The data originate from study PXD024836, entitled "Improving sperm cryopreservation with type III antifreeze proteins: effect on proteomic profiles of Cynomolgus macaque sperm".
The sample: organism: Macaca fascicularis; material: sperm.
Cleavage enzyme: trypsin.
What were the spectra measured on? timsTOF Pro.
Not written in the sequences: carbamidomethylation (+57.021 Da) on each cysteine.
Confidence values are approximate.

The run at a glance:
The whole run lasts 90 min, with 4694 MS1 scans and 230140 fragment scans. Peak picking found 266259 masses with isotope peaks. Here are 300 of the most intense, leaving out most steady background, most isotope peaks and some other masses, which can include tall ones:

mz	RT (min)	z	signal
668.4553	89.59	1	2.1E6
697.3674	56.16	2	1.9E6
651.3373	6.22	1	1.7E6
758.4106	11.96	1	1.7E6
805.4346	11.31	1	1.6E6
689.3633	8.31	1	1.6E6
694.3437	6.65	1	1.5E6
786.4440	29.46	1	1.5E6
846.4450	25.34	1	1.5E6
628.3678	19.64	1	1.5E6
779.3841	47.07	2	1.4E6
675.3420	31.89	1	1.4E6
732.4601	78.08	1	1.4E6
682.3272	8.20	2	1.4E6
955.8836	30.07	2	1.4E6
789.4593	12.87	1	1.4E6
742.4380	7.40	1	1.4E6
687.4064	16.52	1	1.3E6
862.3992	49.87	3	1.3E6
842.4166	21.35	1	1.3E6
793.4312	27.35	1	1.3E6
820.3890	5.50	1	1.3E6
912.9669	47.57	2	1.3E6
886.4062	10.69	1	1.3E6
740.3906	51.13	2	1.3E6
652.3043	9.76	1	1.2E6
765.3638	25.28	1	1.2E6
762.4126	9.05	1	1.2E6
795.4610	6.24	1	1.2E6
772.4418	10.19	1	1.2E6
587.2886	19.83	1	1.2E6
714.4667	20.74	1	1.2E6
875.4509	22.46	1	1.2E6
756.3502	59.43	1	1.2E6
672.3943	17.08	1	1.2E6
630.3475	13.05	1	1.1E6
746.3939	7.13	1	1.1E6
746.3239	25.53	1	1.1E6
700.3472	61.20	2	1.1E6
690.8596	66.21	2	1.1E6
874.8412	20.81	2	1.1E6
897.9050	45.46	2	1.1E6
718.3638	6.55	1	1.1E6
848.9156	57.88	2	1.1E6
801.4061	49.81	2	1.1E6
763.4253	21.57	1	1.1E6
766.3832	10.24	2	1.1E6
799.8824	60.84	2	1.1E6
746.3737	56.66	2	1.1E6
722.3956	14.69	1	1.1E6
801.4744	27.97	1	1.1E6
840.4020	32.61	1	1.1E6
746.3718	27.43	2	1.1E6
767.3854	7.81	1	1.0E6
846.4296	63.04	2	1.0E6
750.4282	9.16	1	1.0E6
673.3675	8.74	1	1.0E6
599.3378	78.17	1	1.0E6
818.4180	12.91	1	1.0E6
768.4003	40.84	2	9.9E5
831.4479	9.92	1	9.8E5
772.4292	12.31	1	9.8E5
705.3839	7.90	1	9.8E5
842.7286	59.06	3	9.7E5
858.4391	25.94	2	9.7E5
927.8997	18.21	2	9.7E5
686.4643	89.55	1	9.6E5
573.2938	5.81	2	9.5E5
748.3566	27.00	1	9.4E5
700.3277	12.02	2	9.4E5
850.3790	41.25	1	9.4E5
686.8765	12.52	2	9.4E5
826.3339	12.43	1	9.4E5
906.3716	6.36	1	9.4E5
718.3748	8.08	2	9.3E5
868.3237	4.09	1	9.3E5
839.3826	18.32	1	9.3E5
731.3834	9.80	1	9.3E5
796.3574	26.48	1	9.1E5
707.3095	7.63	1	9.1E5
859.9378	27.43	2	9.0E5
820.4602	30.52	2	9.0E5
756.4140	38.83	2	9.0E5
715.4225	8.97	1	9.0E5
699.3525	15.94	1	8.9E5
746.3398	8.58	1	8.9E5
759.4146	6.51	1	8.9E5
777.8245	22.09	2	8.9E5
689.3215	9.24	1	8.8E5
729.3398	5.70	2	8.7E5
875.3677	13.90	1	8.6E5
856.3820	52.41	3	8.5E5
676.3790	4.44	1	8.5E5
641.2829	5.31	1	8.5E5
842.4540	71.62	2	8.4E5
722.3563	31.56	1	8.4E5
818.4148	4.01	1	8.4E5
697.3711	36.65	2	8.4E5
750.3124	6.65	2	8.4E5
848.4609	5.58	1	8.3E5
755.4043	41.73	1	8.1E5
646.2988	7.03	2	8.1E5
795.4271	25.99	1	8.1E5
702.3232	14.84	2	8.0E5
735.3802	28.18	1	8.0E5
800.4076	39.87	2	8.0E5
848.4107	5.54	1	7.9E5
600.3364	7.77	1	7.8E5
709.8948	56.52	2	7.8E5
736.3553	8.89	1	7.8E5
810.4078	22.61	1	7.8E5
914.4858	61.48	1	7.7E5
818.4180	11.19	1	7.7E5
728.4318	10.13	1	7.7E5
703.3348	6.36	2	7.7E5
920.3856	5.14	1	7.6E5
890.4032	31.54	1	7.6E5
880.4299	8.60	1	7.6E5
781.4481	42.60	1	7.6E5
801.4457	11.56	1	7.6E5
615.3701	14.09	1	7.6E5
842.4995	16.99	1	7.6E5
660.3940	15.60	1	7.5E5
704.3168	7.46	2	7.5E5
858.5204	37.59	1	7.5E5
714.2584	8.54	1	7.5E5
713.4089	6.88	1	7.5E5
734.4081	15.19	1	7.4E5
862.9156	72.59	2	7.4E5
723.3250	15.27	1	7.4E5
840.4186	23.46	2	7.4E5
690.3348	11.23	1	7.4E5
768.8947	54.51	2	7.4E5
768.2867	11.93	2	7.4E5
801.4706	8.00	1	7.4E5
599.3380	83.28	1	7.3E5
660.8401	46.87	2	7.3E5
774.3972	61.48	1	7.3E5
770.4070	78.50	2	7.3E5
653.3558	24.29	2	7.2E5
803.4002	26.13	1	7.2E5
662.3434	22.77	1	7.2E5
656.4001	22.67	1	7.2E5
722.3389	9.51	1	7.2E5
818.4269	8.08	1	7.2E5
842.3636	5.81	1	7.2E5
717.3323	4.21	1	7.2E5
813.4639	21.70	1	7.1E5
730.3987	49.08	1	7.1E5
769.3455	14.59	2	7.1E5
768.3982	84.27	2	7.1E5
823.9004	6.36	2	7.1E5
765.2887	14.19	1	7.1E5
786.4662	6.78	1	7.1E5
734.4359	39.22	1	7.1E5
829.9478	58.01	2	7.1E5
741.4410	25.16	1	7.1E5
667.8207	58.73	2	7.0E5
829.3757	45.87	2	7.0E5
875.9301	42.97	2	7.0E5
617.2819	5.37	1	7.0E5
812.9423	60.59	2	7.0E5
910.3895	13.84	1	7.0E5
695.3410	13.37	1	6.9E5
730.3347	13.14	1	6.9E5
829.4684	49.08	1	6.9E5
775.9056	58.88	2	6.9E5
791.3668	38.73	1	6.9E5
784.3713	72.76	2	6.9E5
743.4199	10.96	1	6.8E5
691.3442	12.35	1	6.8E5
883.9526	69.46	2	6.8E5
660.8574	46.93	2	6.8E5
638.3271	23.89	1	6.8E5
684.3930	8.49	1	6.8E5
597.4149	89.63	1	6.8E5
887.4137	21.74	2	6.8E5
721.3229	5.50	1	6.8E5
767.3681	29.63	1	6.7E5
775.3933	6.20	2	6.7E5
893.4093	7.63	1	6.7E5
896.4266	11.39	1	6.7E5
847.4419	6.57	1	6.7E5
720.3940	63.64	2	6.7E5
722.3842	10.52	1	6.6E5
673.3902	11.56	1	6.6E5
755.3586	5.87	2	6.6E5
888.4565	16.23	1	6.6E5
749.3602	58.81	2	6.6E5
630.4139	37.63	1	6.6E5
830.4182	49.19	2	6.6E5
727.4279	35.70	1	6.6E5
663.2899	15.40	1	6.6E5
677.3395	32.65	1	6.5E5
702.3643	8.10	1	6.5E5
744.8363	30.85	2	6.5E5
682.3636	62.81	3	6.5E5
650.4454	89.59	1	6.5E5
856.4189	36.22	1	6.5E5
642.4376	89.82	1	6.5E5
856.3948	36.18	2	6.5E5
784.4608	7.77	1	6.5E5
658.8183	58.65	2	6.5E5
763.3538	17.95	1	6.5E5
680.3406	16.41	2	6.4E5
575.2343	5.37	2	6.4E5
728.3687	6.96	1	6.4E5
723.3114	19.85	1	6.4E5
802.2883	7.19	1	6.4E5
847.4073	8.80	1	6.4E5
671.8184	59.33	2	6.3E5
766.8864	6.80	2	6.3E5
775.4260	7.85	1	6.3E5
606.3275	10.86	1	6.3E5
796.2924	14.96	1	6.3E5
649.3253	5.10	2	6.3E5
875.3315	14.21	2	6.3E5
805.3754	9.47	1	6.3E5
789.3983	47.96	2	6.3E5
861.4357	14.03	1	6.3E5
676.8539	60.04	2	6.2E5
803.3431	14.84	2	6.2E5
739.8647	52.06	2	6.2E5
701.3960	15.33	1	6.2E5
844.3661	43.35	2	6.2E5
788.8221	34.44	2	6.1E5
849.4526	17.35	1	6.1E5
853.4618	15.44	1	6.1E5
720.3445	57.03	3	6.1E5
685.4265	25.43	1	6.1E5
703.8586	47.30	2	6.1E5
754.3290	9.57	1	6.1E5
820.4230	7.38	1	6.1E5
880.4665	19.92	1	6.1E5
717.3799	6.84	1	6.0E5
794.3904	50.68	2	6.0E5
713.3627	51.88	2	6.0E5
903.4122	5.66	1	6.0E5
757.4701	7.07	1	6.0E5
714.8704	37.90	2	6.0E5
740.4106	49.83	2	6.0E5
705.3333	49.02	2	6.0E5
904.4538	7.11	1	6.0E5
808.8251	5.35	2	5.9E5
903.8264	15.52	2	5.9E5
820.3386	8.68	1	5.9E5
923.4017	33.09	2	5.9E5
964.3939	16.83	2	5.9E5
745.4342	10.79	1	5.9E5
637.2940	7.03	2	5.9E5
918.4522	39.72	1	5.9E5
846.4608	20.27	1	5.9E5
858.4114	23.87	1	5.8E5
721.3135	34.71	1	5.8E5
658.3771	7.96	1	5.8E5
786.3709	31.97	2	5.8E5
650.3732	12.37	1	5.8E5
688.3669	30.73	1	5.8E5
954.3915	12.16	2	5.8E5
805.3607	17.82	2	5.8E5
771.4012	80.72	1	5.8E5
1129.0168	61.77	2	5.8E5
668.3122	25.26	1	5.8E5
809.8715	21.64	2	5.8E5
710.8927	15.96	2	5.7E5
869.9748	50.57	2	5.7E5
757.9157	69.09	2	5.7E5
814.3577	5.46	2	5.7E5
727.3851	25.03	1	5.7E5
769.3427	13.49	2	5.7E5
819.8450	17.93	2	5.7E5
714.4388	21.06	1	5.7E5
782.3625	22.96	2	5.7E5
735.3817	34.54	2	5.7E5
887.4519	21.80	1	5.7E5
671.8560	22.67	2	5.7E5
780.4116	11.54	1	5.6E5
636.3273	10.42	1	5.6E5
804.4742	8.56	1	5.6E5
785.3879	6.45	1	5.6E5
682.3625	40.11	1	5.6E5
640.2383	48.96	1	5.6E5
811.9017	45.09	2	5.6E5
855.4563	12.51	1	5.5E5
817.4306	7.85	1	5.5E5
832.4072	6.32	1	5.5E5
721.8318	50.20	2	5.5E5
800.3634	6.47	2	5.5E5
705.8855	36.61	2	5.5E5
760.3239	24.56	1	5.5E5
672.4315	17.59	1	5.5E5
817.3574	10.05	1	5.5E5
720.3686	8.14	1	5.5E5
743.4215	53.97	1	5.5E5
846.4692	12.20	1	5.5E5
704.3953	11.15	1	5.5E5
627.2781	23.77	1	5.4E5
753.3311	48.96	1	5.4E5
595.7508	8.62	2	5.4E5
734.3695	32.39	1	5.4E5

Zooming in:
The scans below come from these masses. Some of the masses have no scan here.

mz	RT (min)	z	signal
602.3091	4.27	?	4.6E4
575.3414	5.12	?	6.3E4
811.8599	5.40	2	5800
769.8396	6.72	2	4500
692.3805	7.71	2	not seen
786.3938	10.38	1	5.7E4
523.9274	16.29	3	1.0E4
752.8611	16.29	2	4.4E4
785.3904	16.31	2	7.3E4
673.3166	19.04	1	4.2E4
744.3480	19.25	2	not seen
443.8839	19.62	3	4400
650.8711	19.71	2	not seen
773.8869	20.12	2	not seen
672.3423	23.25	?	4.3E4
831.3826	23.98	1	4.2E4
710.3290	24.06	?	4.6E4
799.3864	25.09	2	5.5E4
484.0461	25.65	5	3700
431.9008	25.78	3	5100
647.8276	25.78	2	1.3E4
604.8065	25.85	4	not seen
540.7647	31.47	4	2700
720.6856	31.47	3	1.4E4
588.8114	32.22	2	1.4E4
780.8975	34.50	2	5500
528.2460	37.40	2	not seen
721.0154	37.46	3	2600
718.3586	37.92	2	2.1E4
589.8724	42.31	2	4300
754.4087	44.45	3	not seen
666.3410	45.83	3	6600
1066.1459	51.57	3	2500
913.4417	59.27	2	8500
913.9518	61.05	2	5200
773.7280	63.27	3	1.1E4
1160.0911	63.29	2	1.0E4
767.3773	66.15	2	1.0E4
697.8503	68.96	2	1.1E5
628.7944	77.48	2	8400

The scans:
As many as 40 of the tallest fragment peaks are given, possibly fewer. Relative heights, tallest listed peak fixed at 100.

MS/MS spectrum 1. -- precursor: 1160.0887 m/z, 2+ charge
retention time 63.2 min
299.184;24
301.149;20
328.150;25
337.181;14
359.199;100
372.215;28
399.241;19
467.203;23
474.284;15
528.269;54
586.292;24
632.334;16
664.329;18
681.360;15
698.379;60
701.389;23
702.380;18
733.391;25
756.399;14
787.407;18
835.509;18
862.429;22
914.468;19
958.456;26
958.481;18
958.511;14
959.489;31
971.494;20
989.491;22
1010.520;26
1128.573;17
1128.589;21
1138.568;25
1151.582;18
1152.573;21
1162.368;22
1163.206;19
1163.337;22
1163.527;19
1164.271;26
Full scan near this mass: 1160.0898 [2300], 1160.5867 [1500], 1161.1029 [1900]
Hits:
* TQAGGLGISGFTTGLGEATAGLPSR	90%
What each peak is: y3 at 359.199 | b8 at 698.379 | b6 at 528.269 | y7 at 701.389 | b11 at 989.491 | y12 at 1128.589 | b3 at 301.149 | b11-18 at 971.494 | precursor-17^2+ at 1151.582 | y10 at 958.481 | b8-17 at 681.360

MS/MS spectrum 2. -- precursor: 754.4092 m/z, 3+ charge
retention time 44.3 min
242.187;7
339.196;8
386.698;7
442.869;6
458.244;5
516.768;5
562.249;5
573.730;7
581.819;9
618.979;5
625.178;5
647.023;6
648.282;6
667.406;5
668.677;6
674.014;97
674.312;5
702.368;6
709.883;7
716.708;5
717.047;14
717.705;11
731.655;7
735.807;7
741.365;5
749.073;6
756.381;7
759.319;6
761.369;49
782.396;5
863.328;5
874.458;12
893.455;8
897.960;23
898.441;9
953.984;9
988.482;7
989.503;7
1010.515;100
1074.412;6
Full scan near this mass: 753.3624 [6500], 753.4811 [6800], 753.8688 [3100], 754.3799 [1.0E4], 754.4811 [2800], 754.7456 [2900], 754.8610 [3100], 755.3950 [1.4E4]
Hits:
* LKPQLSLQDHLNILEENTR	90%
What each peak is: y17^2+ at 1010.515 | y17^3+ at 674.014 | y6 at 761.369 | y15^2+ at 897.960 | y7 at 874.458 | int. PQL at 339.196 | b2 at 242.187 | y5 at 648.282 | y12^2+ at 741.365 | y18^3+ at 716.708 | b6 at 667.406

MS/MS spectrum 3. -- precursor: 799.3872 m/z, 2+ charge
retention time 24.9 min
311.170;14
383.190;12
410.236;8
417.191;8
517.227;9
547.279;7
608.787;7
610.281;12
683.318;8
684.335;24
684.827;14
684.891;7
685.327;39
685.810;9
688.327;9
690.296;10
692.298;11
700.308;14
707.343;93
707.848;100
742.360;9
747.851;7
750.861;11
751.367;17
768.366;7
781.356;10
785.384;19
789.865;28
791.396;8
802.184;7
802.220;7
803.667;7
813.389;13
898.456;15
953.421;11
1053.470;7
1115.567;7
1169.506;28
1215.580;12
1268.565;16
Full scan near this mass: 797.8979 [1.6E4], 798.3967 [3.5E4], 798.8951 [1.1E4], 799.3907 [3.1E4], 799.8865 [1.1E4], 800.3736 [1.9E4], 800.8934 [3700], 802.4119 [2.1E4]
Hits:
* PSPTTTDLTHQNTGK	99%
What each peak is: y13^2+ 13C at 707.848 | y13^2+ at 707.343 | y6 at 684.335 | y7 at 785.384 | y14^2+ 13C at 751.367 | y8 at 898.456 | b7 at 700.308 | b8 at 813.389 | b4 at 383.190 | y11 at 1215.580 | y14^2+ at 750.861 | y7-17 at 768.366 | y5 at 547.279

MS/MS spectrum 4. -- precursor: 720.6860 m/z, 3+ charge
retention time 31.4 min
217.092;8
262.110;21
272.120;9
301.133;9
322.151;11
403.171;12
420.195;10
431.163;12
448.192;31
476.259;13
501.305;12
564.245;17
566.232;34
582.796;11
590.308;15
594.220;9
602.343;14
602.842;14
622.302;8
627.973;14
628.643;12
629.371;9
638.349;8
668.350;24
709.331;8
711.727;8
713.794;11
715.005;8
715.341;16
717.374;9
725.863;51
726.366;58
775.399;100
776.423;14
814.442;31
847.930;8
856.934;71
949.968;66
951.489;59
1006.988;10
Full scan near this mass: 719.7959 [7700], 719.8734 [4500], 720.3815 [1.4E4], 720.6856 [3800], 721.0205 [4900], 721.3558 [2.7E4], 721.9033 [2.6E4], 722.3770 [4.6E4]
Hits:
* FNWYVDGVEVHNAQTKPR	99%
What each peak is: y14^2+ at 775.399 | y15^2+ at 856.934 | y16^2+ at 949.968 | y8 at 951.489 | y13^2+ 13C at 726.366 | y13^2+ at 725.863 | b3 at 448.192 | y7 at 814.442 | y12^2+ at 668.350 | precursor-17^3+ 13C at 715.341 | y10^2+ at 590.308 | y8^2+ at 476.259 | b3-17 at 431.163 | y4 at 501.305 | y17^2+ at 1006.988 | a3 at 420.195 | y5 at 629.371 | b4-17 at 594.220 | int. VDG at 272.120 | y15-18^2+ at 847.930 | precursor-17^3+ at 715.005

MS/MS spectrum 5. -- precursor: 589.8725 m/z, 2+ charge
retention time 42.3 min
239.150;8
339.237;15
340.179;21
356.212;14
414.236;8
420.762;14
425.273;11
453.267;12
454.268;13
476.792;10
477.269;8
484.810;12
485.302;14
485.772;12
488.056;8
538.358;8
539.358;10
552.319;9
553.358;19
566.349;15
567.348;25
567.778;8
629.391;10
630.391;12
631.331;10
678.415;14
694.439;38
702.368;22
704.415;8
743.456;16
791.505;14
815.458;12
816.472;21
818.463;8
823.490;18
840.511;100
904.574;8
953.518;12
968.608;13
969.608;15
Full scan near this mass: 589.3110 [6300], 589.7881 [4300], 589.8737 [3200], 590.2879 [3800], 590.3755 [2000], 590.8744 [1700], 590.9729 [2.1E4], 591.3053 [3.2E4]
Hits:
* PLKPEIILQK	99%
What each peak is: y7 at 840.511 | y7-17 at 823.490 | y6 at 743.456 | b3 at 339.237 | y8 13C at 969.608 | int. PEIIL at 566.349 | y7^2+ at 420.762 | b7 at 791.505 | b6 at 678.415 | y8 at 968.608 | int. PEII at 453.267 | y8^2+ at 484.810 | b8 at 904.574

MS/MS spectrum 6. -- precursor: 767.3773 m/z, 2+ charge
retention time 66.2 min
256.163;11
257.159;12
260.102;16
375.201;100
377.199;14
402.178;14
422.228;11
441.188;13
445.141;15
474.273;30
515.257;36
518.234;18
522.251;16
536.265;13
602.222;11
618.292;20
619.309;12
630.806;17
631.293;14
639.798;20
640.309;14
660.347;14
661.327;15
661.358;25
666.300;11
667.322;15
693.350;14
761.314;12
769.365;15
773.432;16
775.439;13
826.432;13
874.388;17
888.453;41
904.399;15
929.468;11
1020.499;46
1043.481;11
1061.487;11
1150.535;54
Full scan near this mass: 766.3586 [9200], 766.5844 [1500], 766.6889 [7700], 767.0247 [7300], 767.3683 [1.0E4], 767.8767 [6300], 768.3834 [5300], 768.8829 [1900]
Hits:
* IAAQMMDIWVPMK	99%
What each peak is: y3 at 375.201 | y9 at 1150.535 | y7 at 888.453 | b5 at 515.257 | y4 at 474.273 | y10^2+ at 639.798 | int. QM at 260.102 | y6 at 773.432 | int. AAQM at 402.178 | y10-17^2+ at 631.293 | y5 at 660.347 | b3 at 256.163

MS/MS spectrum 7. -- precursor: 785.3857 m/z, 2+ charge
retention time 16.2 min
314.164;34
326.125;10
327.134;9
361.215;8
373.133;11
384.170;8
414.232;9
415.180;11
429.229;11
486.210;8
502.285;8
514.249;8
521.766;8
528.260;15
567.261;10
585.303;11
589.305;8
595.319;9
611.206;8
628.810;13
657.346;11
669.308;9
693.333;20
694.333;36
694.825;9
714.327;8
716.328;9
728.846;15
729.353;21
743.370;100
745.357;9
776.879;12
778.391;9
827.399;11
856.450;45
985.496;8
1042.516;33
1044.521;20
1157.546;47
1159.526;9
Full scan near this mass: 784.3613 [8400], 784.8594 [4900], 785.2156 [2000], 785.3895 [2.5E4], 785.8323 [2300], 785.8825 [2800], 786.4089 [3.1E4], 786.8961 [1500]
Hits:
* IAEVDGEISASHVSR	99%
What each peak is: y7 at 743.370 | y11 at 1157.546 | y8 at 856.450 | b3 at 314.164 | y10 at 1042.516 | y14^2+ 13C at 729.353 | y13^2+ at 693.333 | y14^2+ at 728.846 | b5 at 528.260 | y12^2+ at 628.810 | precursor-17^2+ at 776.879 | b8 at 827.399 | int. AEVD at 415.180 | y5 at 585.303 | b6-18 at 567.261 | y10^2+ at 521.766 | y3 at 361.215 | b10 at 985.496 | b7 at 714.327

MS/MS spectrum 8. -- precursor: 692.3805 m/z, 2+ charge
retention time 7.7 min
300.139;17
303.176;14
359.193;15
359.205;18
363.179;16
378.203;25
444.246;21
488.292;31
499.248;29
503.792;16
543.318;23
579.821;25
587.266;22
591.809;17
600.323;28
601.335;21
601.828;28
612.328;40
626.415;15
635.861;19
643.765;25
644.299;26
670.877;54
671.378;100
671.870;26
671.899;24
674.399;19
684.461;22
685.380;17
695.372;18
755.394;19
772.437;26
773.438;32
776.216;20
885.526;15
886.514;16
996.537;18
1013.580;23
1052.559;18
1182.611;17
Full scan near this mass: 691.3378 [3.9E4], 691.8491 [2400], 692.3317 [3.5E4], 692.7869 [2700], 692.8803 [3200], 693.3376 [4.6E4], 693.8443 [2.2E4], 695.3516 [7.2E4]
Hits:
* ALDAQIK[+43.0058]NKPSR	85%
What each peak is: b6 at 612.328 | b5 at 499.248 | y10^2+ at 600.323 | y6 at 772.437 | y6-17^2+ at 378.203 | y8 at 1013.580 | y5 at 601.335 | y3 at 359.205 | y8-17 at 996.537 | y10-17 at 1182.611 | y10-17^2+ at 591.809 | y7 at 885.526

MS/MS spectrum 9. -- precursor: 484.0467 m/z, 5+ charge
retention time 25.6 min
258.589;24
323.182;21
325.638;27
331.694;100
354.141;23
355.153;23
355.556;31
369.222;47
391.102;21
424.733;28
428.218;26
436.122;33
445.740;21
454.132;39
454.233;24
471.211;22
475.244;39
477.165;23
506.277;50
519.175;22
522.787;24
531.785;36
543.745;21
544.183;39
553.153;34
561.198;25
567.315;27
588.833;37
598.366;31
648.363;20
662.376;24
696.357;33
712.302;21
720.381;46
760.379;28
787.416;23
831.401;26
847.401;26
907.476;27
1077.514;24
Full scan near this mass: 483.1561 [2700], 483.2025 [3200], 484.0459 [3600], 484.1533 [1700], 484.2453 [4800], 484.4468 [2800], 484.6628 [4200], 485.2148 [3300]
Hits:
* CEDRPVVFTHLLTADHRPPR	90%
What each peak is: y5^2+ at 331.694 | y3 at 369.222 | y8^2+ at 475.244 | b4-17 at 544.183 | y9^2+ at 531.785 | y6-17 at 760.379 | y7^2+ at 424.733 | y7-17 at 831.401 | b4 at 561.198 | y9-18^2+ at 522.787 | y5 at 662.376 | b9-18^2+ at 543.745 | y5-17^2+ at 323.182 | y11-17^2+ at 648.363

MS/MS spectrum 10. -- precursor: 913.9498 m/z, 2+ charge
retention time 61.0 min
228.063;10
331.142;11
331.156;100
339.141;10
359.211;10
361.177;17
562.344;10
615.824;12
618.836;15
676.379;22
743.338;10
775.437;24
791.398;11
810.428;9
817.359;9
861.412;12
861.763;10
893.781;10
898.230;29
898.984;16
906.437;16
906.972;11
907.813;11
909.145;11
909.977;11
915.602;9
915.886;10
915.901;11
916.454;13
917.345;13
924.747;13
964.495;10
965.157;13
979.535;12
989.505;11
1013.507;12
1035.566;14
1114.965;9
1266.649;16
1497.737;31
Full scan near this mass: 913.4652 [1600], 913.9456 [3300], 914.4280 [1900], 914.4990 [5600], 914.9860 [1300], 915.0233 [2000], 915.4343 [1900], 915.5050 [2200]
Hits:
* AALPSHVVTMLDNFPTN	45%
What each peak is: y3 at 331.156 | b8 at 775.437 | b7 at 676.379 | b10-18 at 989.505

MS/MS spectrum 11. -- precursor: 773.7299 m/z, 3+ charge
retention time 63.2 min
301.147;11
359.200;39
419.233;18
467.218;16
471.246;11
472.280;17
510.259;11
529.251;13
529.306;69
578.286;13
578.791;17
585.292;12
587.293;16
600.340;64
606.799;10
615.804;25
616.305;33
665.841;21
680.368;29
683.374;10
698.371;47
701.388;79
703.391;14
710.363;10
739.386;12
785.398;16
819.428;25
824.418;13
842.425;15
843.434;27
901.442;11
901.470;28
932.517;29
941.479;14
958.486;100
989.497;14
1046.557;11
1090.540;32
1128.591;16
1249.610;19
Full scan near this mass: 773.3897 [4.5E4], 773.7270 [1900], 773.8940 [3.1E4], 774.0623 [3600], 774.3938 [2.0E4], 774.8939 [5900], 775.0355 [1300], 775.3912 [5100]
Same neutral mass as scan 1, at another charge and at about the same time. Recurring here: that scan's b3, b8, b11, y3, y7, y10 and y12.
Hits:
* TQAGGLGISGFTTGLGEATAGLPSR	99%
What each peak is: y10 at 958.486 | y7 at 701.388 | y5 at 529.306 | y6 at 600.340 | b8 at 698.371 | y3 at 359.200 | b12 at 1090.540 | b8-18 at 680.368 | y9 at 901.470 | y14^2+ at 665.841 | y4 at 472.280 | b9 at 785.398 | y12 at 1128.591 | b10 at 842.425 | b11 at 989.497 | b10-18 at 824.418 | b7 at 585.292 | y15^2+ at 739.386 | b3 at 301.147 | b6-18 at 510.259 | y7-18 at 683.374 | y13-17^2+ at 606.799

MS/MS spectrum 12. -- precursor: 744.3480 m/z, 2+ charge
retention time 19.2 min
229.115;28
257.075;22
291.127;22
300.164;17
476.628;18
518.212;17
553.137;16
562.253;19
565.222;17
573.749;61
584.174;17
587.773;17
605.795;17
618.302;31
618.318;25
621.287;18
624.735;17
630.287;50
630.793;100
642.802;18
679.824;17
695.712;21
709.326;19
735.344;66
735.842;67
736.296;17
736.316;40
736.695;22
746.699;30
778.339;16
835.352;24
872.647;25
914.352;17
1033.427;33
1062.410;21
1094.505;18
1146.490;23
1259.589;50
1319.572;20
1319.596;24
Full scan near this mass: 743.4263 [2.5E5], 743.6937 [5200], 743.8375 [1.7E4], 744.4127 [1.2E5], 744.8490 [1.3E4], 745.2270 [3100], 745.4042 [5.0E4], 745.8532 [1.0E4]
Hits:
* EVILTN[-17.0265]GCPTGESK	75%
What each peak is: precursor-17^2+ at 735.842 | precursor-18^2+ at 735.344 | y11^2+ at 573.749 | y12 at 1259.589 | y12^2+ at 630.287 | y10 at 1033.427 | y6 at 618.302 | b2 at 229.115 | y8 at 835.352 | y11 at 1146.490 | y12-18^2+ at 621.287 | y13^2+ at 679.824 | y9-18 at 914.352 | y7 at 778.339

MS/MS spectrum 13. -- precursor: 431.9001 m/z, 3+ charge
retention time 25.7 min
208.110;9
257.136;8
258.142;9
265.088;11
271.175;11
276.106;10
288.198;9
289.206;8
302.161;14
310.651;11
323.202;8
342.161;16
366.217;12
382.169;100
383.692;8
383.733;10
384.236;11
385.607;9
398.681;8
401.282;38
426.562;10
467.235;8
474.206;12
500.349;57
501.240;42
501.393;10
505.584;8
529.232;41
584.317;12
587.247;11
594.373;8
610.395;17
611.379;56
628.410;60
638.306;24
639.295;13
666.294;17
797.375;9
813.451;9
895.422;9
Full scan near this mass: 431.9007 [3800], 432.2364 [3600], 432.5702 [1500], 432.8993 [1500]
Hits:
* QVGD[-18.0106]FHQVIIR	80%
What each peak is: b4 at 382.169 | y5 at 628.410 | y4 at 500.349 | y5-17 at 611.379 | a5 at 501.240 | b5 at 529.232 | y3 at 401.282 | b6 at 666.294 | y2-17 at 271.175 | y2 at 288.198

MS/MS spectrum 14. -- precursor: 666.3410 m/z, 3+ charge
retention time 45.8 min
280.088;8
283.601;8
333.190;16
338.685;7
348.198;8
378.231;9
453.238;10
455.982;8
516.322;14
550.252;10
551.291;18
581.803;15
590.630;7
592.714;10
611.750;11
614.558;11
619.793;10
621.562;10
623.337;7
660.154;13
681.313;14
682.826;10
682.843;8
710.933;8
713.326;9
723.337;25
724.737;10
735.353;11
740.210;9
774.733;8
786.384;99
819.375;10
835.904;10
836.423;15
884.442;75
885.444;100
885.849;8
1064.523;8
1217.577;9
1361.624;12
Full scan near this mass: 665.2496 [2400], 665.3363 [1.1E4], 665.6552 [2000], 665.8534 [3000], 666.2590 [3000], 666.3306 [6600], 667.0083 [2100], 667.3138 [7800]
Hits:
* TKPVPLHCDIIGDAFWK	99%
What each peak is: y13^2+ at 786.384 | y15^2+ at 884.442 | y6 at 723.337 | y4 at 551.291 | y2 at 333.190 | y7 at 836.423 | y11^2+ at 681.313 | y11 at 1361.624 | y14^2+ at 835.904 | b7-18^2+ at 378.231 | y9 at 1064.523 | int. PLH at 348.198

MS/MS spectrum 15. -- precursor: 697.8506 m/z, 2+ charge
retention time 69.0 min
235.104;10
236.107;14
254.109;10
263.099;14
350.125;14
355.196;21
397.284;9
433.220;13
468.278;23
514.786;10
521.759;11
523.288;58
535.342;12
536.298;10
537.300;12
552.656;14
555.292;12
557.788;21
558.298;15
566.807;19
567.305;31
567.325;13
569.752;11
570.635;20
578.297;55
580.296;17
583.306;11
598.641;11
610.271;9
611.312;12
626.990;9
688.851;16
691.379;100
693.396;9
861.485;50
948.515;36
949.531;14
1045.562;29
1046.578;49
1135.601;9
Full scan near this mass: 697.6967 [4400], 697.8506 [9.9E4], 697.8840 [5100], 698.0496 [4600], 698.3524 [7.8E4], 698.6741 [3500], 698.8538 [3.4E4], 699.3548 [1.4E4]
Hits:
* DFSPSGILGAFQR	99%
What each peak is: y6 at 691.379 | y10^2+ at 523.288 | y5 at 578.297 | y8 at 861.485 | y9 at 948.515 | y10 at 1045.562 | int. PSGIL at 468.278 | int. PSGI at 355.196 | y11-18^2+ at 557.788 | y11^2+ at 566.807 | precursor-18^2+ at 688.851 | y11-17^2+ at 558.298 | b2 at 263.099 | b3 at 350.125 | y3-17 at 433.220 | a2 at 235.104

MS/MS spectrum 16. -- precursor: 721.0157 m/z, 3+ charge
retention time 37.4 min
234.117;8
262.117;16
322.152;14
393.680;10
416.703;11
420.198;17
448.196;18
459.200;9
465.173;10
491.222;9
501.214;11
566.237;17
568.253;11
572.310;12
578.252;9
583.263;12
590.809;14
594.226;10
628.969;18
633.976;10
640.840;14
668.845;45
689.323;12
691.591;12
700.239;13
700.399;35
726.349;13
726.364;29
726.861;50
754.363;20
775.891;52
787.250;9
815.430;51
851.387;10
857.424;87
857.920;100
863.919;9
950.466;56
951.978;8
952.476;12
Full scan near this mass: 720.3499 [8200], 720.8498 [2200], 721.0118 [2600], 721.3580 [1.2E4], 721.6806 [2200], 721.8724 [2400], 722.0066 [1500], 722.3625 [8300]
Against scan 4, the neutral mass is about 0.99 Da heavier. Recurring here: scan 4's b3. Moved by the same mass, divided by the ion's charge: scan 4's y7 to 815.430, y8 to 952.476, y10^2+ to 590.809, y12^2+ to 668.845, y13^2+ to 726.364.
Hits:
* FNWYVDGVEVHN[+0.9840]AQTKPR	90%
What each peak is: y15^2+ 13C at 857.920 | y15^2+ at 857.424 | y16^2+ at 950.466 | y14^2+ at 775.891 | y7 at 815.430 | y13^2+ 13C at 726.861 | y12^2+ at 668.845 | y6 at 700.399 | y13^2+ at 726.364 | b3 at 448.196 | a3 at 420.198 | b2 at 262.117 | y10^2+ at 590.809 | y8 at 952.476 | b4-17 at 594.226 | y16^3+ at 633.976 | a2 at 234.117

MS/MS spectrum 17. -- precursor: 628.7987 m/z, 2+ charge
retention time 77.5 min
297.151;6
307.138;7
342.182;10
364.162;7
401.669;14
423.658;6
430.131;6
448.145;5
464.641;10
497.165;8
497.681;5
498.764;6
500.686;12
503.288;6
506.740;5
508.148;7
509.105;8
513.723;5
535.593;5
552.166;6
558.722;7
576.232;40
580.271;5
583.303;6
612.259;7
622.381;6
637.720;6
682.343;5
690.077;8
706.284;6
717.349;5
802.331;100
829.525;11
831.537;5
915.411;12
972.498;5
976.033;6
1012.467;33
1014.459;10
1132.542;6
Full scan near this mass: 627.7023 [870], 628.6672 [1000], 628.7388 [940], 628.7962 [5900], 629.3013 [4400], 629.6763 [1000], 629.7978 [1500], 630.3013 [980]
Hits:
* PFPIPEPDGCK	99%
What each peak is: y7 at 802.331 | y5 at 576.232 | y9 at 1012.467 | y7^2+ at 401.669 | y8 at 915.411 | b3 at 342.182 | y2 at 307.138 | y3 at 364.162 | int. PDGC at 430.131 | y10^2+ at 580.271 | y9^2+ at 506.740

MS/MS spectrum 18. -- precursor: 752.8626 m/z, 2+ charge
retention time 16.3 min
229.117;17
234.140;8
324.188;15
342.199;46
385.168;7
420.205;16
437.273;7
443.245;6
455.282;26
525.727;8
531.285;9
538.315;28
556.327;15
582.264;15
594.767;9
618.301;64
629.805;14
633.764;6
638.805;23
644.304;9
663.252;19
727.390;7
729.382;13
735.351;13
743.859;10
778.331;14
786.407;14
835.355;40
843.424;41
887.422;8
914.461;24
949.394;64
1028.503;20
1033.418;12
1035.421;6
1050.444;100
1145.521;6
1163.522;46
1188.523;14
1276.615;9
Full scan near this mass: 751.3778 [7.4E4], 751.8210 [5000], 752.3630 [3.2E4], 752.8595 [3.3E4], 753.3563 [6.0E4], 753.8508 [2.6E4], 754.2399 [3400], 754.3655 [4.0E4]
Hits:
* EVILTNGCPTGESK	99%
What each peak is: y10 at 1050.444 | y6 at 618.301 | y9 at 949.394 | y11 at 1163.522 | b3 at 342.199 | y8 at 835.355 | b5-18 at 538.315 | b4 at 455.282 | y12^2+ at 638.805 | b2 at 229.117 | y4 at 420.205 | b3-18 at 324.188 | y11^2+ at 582.264 | b5 at 556.327 | y12-18^2+ at 629.805 | y7 at 778.331 | y10-17 at 1033.418 | precursor-18^2+ at 743.859 | y12 at 1276.615 | y2 at 234.140 | y10^2+ at 525.727 | b8 at 887.422 | int. PTGE at 385.168 | b7 at 727.390 | b4-18 at 437.273 | y11-18 at 1145.521

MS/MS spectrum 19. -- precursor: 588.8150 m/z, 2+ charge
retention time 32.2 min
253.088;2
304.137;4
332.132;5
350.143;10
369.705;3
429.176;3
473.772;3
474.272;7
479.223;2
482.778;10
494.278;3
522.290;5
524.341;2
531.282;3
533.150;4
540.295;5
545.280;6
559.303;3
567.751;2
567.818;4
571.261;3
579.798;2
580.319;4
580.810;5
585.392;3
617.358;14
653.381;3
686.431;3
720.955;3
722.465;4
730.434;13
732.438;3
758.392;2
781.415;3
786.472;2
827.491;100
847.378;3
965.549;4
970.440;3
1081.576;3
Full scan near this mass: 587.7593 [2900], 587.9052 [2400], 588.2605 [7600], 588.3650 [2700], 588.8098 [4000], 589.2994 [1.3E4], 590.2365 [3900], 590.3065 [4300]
Hits:
* PDHPIVETLR	99%
What each peak is: y7 at 827.491 | y5 at 617.358 | y6 at 730.434 | y8^2+ at 482.778 | b3 at 350.143 | y9^2+ at 540.295 | b3-18 at 332.132 | y9-18^2+ at 531.282 | int. PIVETL at 653.381 | y8-18^2+ at 473.772

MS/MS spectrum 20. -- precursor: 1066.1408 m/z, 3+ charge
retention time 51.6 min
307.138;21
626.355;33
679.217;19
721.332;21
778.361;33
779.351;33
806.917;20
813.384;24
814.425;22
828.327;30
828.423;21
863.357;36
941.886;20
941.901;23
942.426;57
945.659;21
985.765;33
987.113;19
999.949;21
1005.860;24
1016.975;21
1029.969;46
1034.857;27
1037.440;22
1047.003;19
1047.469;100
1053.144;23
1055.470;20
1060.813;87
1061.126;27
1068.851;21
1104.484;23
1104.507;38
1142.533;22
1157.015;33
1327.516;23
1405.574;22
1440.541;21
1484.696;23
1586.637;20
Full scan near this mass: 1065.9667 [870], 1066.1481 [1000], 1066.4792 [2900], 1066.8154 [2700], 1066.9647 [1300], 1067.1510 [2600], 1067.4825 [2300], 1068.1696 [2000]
Hits:
* IQPTNVCAGYPLGK[+43.0058]IDTCQGDSGGPLM[+15.9949]CK	35%
What each peak is: b10 at 1104.507 | y7 at 778.361 | y27^3+ at 985.765 | y21^2+ at 1157.015 | b7 at 813.384 | y17^2+ at 941.901 | y10 at 1037.440 | y6 at 721.332 | b15^2+ at 828.423 | y2 at 307.138

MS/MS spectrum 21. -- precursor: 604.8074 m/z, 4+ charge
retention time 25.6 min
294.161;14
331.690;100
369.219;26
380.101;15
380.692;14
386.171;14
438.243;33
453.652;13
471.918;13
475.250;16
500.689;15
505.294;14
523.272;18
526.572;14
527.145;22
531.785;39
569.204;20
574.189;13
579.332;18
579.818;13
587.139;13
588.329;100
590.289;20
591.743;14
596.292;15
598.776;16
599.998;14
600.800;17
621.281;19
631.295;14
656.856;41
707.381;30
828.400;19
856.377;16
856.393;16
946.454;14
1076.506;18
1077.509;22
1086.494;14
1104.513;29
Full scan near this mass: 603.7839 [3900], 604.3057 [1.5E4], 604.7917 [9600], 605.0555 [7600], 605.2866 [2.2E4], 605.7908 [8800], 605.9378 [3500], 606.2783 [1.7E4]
The same neutral mass as scan 9, in a different charge state and at about the same time. The peaks in common include scan 9's y3, y5^2+, y8^2+ and y9^2+.
Hits:
* CEDRPVVFTHLLTADHRPPR	90%
What each peak is: y10^2+ at 588.329 | y5^2+ at 331.690 | y11^2+ at 656.856 | y9^2+ at 531.785 | y11^3+ at 438.243 | y12^2+ at 707.381 | b9 at 1104.513 | y3 at 369.219 | a9 13C at 1077.509 | b10^2+ at 621.281 | y10-18^2+ at 579.332 | y9-17^2+ at 523.272 | a9 at 1076.506 | y8^2+ at 475.250 | b7 at 856.393 | int. HR at 294.161 | b9-18 at 1086.494 | y6-17^2+ at 380.692 | b16^3+ at 631.295 | b16^2+ at 946.454 | y12^3+ at 471.918 | y10-17^2+ at 579.818

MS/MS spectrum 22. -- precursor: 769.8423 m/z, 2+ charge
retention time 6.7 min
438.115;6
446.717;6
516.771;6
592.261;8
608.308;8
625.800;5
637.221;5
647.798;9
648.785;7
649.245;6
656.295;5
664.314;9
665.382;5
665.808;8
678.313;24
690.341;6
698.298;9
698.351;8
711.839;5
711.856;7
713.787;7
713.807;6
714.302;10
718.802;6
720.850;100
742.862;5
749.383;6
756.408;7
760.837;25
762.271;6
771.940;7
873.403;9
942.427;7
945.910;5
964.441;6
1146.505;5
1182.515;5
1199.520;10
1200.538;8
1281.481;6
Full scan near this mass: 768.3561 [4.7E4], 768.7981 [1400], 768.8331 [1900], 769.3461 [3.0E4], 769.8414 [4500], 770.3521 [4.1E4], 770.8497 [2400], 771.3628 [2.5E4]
Hits:
* IKQES[+79.9663]EHTLMDK	70%
* IKQESEHT[+79.9663]LMDK	20%
These differ only in where the modification sits.
What each peak is (best match): precursor-98^2+ at 720.850 | precursor-18^2+ at 760.837 | y10-98 at 1199.520 | y11-98^2+ at 664.314 | b11-98^2+ at 647.798 | y7 at 873.403 | y8-98 at 942.427 | b9 at 1146.505

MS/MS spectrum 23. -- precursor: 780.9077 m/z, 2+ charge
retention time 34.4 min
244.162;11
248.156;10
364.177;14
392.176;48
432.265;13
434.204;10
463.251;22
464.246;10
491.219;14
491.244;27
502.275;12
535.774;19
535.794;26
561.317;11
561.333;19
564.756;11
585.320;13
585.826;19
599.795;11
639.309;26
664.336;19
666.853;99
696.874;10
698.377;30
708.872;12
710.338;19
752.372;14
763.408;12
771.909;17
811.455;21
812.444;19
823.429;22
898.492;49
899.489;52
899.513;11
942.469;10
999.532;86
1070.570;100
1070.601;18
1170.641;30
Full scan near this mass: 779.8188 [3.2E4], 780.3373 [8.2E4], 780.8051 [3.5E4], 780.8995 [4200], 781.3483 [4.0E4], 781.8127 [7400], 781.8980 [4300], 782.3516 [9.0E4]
Hits:
* LDYVATSIHEAITK	99%
What each peak is: y10 at 1070.570 | y12^2+ at 666.853 | y9 at 999.532 | y8 13C at 899.489 | y8 at 898.492 | b3 at 392.176 | y6 at 698.377 | b4 at 491.244 | y10^2+ at 535.794 | a4 at 463.251 | y7 at 811.455 | y11^2+ 13C at 585.826 | precursor-18^2+ at 771.909 | a3 at 364.177 | y11^2+ at 585.320 | y5 at 561.317 | y2 at 248.156

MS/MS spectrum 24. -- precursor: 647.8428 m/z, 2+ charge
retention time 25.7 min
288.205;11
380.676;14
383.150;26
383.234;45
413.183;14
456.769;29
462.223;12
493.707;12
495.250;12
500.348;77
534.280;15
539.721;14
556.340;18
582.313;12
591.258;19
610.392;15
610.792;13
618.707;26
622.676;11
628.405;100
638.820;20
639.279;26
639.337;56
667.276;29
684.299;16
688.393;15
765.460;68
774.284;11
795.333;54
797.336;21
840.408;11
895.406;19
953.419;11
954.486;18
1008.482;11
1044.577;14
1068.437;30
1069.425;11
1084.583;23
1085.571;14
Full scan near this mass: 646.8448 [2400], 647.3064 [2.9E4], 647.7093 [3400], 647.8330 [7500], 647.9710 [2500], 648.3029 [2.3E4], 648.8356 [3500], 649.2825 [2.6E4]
Hits:
* [-17.0265]-QVGDFHQVIIR	99%
What each peak is: y5 at 628.405 | y4 at 500.348 | y6 at 765.460 | b7 at 795.333 | y6^2+ at 383.234 | b6 at 667.276 | y7^2+ at 456.769 | b4 at 383.150 | a6 at 639.279 | y9 at 1084.583 | y9-17^2+ at 534.280

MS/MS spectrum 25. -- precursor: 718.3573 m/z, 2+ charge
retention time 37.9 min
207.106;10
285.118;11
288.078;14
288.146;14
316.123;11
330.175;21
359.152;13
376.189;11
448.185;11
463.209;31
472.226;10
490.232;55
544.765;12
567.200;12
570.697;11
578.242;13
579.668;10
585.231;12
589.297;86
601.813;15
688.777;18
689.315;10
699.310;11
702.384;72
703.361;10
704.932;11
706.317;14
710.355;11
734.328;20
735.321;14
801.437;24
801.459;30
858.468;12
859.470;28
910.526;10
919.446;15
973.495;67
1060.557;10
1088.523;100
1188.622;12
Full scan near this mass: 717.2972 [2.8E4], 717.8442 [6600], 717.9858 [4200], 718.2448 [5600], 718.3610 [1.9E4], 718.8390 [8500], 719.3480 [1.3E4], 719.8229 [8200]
Hits:
* FSIDN[+0.9840]GVIVNNSR	99%
What each peak is: y10 at 1088.523 | y5 at 589.297 | y6 at 702.384 | y9 at 973.495 | y4 at 490.232 | b4 at 463.209 | y7 at 801.459 | b3-18 at 330.175 | b7 at 734.328 | int. DN[+0.9840]G at 288.078 | b5 at 578.242 | y8 at 858.468 | y10^2+ at 544.765 | y3 at 376.189 | int. NNS at 316.123 | y4-18 at 472.226

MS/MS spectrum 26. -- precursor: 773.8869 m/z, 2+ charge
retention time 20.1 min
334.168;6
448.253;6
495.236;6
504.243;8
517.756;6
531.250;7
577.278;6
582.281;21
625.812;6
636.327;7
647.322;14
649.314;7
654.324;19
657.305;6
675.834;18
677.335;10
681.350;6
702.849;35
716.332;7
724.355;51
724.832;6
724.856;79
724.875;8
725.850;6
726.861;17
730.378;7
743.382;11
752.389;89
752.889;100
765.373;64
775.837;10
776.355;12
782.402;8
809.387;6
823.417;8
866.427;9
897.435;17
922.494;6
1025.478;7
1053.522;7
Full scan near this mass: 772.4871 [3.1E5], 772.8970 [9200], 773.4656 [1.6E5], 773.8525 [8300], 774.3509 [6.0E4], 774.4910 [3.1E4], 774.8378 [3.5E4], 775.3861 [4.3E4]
Hits:
* VPGPK[+43.0058]QDTVSNFSK	45%
* [+43.0058]-VPGPKQDTVSNFSK	30%
These differ only in where the modification sits.
What each peak is (best match): y13^2+ 13C at 724.856 | precursor-17^2+ at 765.373 | y13^2+ at 724.355 | y5 at 582.281 | y12^2+ at 675.834 | y8 at 897.435 | y11^2+ at 647.322 | b8 at 866.427 | y7 at 782.402 | y9-18^2+ at 504.243 | y9 at 1025.478 | y6 at 681.350 | b10-18^2+ at 517.756

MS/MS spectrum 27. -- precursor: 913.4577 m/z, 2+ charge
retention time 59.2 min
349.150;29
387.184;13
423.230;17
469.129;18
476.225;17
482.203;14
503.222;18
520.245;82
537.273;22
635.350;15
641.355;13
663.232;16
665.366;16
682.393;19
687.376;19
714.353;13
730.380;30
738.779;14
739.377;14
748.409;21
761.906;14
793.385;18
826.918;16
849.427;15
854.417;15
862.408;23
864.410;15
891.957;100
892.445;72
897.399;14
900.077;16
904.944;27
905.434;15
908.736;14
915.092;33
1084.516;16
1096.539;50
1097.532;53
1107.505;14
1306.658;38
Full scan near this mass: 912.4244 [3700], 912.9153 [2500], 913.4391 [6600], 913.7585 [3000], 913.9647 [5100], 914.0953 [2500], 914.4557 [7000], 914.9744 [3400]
Hits:
* YGQK[+43.0058]PLPFDSLNTFR	40%
What each peak is: b4 at 520.245 | y9 at 1096.539 | y11 at 1306.658 | b6 at 730.380 | b3 at 349.150 | precursor-17^2+ at 904.944 | y4 at 537.273 | b4-17 at 503.222 | y3 at 423.230 | y12^2+ at 739.377

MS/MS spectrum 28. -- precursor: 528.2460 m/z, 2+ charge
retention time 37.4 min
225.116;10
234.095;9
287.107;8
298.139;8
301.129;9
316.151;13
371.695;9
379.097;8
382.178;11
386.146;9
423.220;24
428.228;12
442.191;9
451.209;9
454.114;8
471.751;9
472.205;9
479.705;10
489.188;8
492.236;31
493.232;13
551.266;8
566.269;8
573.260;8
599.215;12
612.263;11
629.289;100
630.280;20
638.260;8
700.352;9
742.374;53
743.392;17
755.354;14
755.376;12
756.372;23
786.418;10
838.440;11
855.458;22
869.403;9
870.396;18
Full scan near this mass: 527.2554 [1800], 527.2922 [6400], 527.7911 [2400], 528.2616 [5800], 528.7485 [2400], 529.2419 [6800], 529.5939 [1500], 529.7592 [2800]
Hits:
* WNFGQFEK	45%
What each peak is: y3 at 423.220 | y6 at 755.376 | y7 at 869.403 | b2 at 301.129

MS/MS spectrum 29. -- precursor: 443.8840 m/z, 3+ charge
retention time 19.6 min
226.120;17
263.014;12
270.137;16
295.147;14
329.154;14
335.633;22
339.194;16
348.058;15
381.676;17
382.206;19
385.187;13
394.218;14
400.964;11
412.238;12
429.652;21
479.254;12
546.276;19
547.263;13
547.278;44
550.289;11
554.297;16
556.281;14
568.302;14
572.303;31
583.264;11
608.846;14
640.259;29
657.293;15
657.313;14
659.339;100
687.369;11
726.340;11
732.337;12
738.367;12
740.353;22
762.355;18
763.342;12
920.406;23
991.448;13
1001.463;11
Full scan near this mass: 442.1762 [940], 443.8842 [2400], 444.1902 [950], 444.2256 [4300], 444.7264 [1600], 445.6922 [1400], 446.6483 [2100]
Hits:
* PQIASASEYAHR	75%
What each peak is: y8 at 920.406 | y4 at 546.276 | y6 at 762.355 | b2 at 226.120 | y6^2+ at 381.676 | b3 at 339.194 | y2-17 at 295.147 | b6 at 568.302 | y5-18^2+ at 329.154 | y5-18 at 657.313 | y9 at 991.448 | b5-18 at 479.254 | b6-18 at 550.289 | b10-17 at 1001.463

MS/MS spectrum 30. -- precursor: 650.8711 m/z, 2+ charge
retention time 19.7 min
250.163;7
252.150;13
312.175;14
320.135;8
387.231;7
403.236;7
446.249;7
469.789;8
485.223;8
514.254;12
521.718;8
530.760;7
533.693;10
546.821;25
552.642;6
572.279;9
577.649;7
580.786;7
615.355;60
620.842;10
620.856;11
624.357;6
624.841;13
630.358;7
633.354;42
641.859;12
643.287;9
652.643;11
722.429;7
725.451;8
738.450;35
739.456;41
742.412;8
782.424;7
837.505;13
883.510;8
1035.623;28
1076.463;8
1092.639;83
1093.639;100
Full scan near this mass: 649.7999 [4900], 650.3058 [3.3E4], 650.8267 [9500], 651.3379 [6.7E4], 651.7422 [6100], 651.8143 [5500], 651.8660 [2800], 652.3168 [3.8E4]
Hits:
* AHGPTVSLLLHR	99%
What each peak is: y10 13C at 1093.639 | y10 at 1092.639 | y11^2+ at 615.355 | y6 at 738.450 | y9 at 1035.623 | y10^2+ at 546.821 | y2 at 312.175 | precursor-18^2+ at 641.859 | y8^2+ at 469.789

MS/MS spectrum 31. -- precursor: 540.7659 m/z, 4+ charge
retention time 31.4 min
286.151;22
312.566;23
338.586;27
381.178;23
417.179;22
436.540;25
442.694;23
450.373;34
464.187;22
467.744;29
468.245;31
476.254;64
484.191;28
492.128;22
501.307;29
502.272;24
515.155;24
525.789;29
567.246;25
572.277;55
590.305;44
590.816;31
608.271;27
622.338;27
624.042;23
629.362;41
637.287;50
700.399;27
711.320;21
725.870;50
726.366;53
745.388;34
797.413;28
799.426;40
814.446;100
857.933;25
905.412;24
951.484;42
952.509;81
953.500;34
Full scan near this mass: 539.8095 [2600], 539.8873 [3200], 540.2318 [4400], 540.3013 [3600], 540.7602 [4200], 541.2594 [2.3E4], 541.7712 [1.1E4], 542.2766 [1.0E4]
The same neutral mass as scan 4, at another charge and at about the same time. Shared peaks include scan 4's y4, y5, y7, y8, y8^2+, y10^2+ and y13^2+.
Hits:
* FNWYVDGVEVHNAQTKPR	90%
What each peak is: y7 at 814.446 | y8^2+ at 476.254 | y13^2+ 13C at 726.366 | y13^2+ at 725.870 | y10^2+ at 590.305 | y8 at 951.484 | y5 at 629.362 | y8-17^2+ 13C at 468.245 | y8-17^2+ at 467.744 | y4 at 501.307 | y9^2+ at 525.789 | y7-17 at 797.413 | y6 at 700.399 | int. NWY at 464.187

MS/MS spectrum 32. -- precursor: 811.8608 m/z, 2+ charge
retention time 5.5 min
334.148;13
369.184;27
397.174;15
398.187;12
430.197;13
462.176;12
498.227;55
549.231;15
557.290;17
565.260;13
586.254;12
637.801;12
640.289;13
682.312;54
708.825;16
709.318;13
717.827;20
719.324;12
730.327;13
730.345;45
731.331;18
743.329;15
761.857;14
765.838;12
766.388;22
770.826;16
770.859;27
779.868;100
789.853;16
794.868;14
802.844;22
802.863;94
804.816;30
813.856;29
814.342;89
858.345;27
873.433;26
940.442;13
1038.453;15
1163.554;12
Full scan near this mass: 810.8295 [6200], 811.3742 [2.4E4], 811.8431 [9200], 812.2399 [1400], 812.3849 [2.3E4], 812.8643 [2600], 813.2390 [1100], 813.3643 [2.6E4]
Hits:
* TSAHTSTGDGTAM[+15.9949]ITR	50%
What each peak is: precursor-64^2+ at 779.868 | precursor-18^2+ at 802.863 | b5 at 498.227 | y13^2+ at 682.312 | b9 at 858.345 | a4 at 369.184 | y9-64 at 873.433 | y14^2+ at 717.827 | y14-18^2+ at 708.825 | b8 at 743.329 | b4 at 397.174 | y14-17^2+ at 709.318

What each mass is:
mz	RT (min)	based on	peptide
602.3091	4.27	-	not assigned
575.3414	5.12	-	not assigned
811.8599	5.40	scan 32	TSAHTSTGDGTAM[+15.9949]ITR (uncertain)
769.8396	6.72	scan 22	IKQES[+79.9663]EHTLMDK (site uncertain)
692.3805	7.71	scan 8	ALDAQIK[+43.0058]NKPSR
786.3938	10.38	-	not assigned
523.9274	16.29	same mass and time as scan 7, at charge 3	IAEVDGEISASHVSR
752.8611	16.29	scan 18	EVILTNGCPTGESK
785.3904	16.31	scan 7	IAEVDGEISASHVSR
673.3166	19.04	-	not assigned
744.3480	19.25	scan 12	EVILTN[-17.0265]GCPTGESK (uncertain)
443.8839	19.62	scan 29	PQIASASEYAHR (uncertain)
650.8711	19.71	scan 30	AHGPTVSLLLHR
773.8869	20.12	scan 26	VPGPK[+43.0058]QDTVSNFSK (only a guess)
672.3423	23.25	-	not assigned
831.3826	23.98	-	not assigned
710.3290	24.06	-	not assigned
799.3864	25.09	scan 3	PSPTTTDLTHQNTGK
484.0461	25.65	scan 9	CEDRPVVFTHLLTADHRPPR
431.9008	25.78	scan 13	QVGD[-18.0106]FHQVIIR (uncertain)
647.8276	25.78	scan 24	[-17.0265]-QVGDFHQVIIR
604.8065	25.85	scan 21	CEDRPVVFTHLLTADHRPPR
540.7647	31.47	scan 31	FNWYVDGVEVHNAQTKPR
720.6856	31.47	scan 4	FNWYVDGVEVHNAQTKPR
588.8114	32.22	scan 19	PDHPIVETLR
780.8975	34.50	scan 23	LDYVATSIHEAITK
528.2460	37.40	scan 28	WNFGQFEK (only a guess)
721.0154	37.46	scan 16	FNWYVDGVEVHN[+0.9840]AQTKPR
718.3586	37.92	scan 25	FSIDN[+0.9840]GVIVNNSR
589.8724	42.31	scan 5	PLKPEIILQK
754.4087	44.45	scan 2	LKPQLSLQDHLNILEENTR
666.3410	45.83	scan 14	TKPVPLHCDIIGDAFWK
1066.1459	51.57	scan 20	IQPTNVCAGYPLGK[+43.0058]IDTCQGDSGGPLM[+15.9949]CK (only a guess)
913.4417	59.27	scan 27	YGQK[+43.0058]PLPFDSLNTFR (only a guess)
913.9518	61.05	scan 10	AALPSHVVTMLDNFPTN (only a guess)
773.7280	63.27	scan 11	TQAGGLGISGFTTGLGEATAGLPSR
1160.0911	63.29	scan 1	TQAGGLGISGFTTGLGEATAGLPSR
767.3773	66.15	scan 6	IAAQMMDIWVPMK
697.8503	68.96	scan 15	DFSPSGILGAFQR
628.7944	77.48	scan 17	PFPIPEPDGCK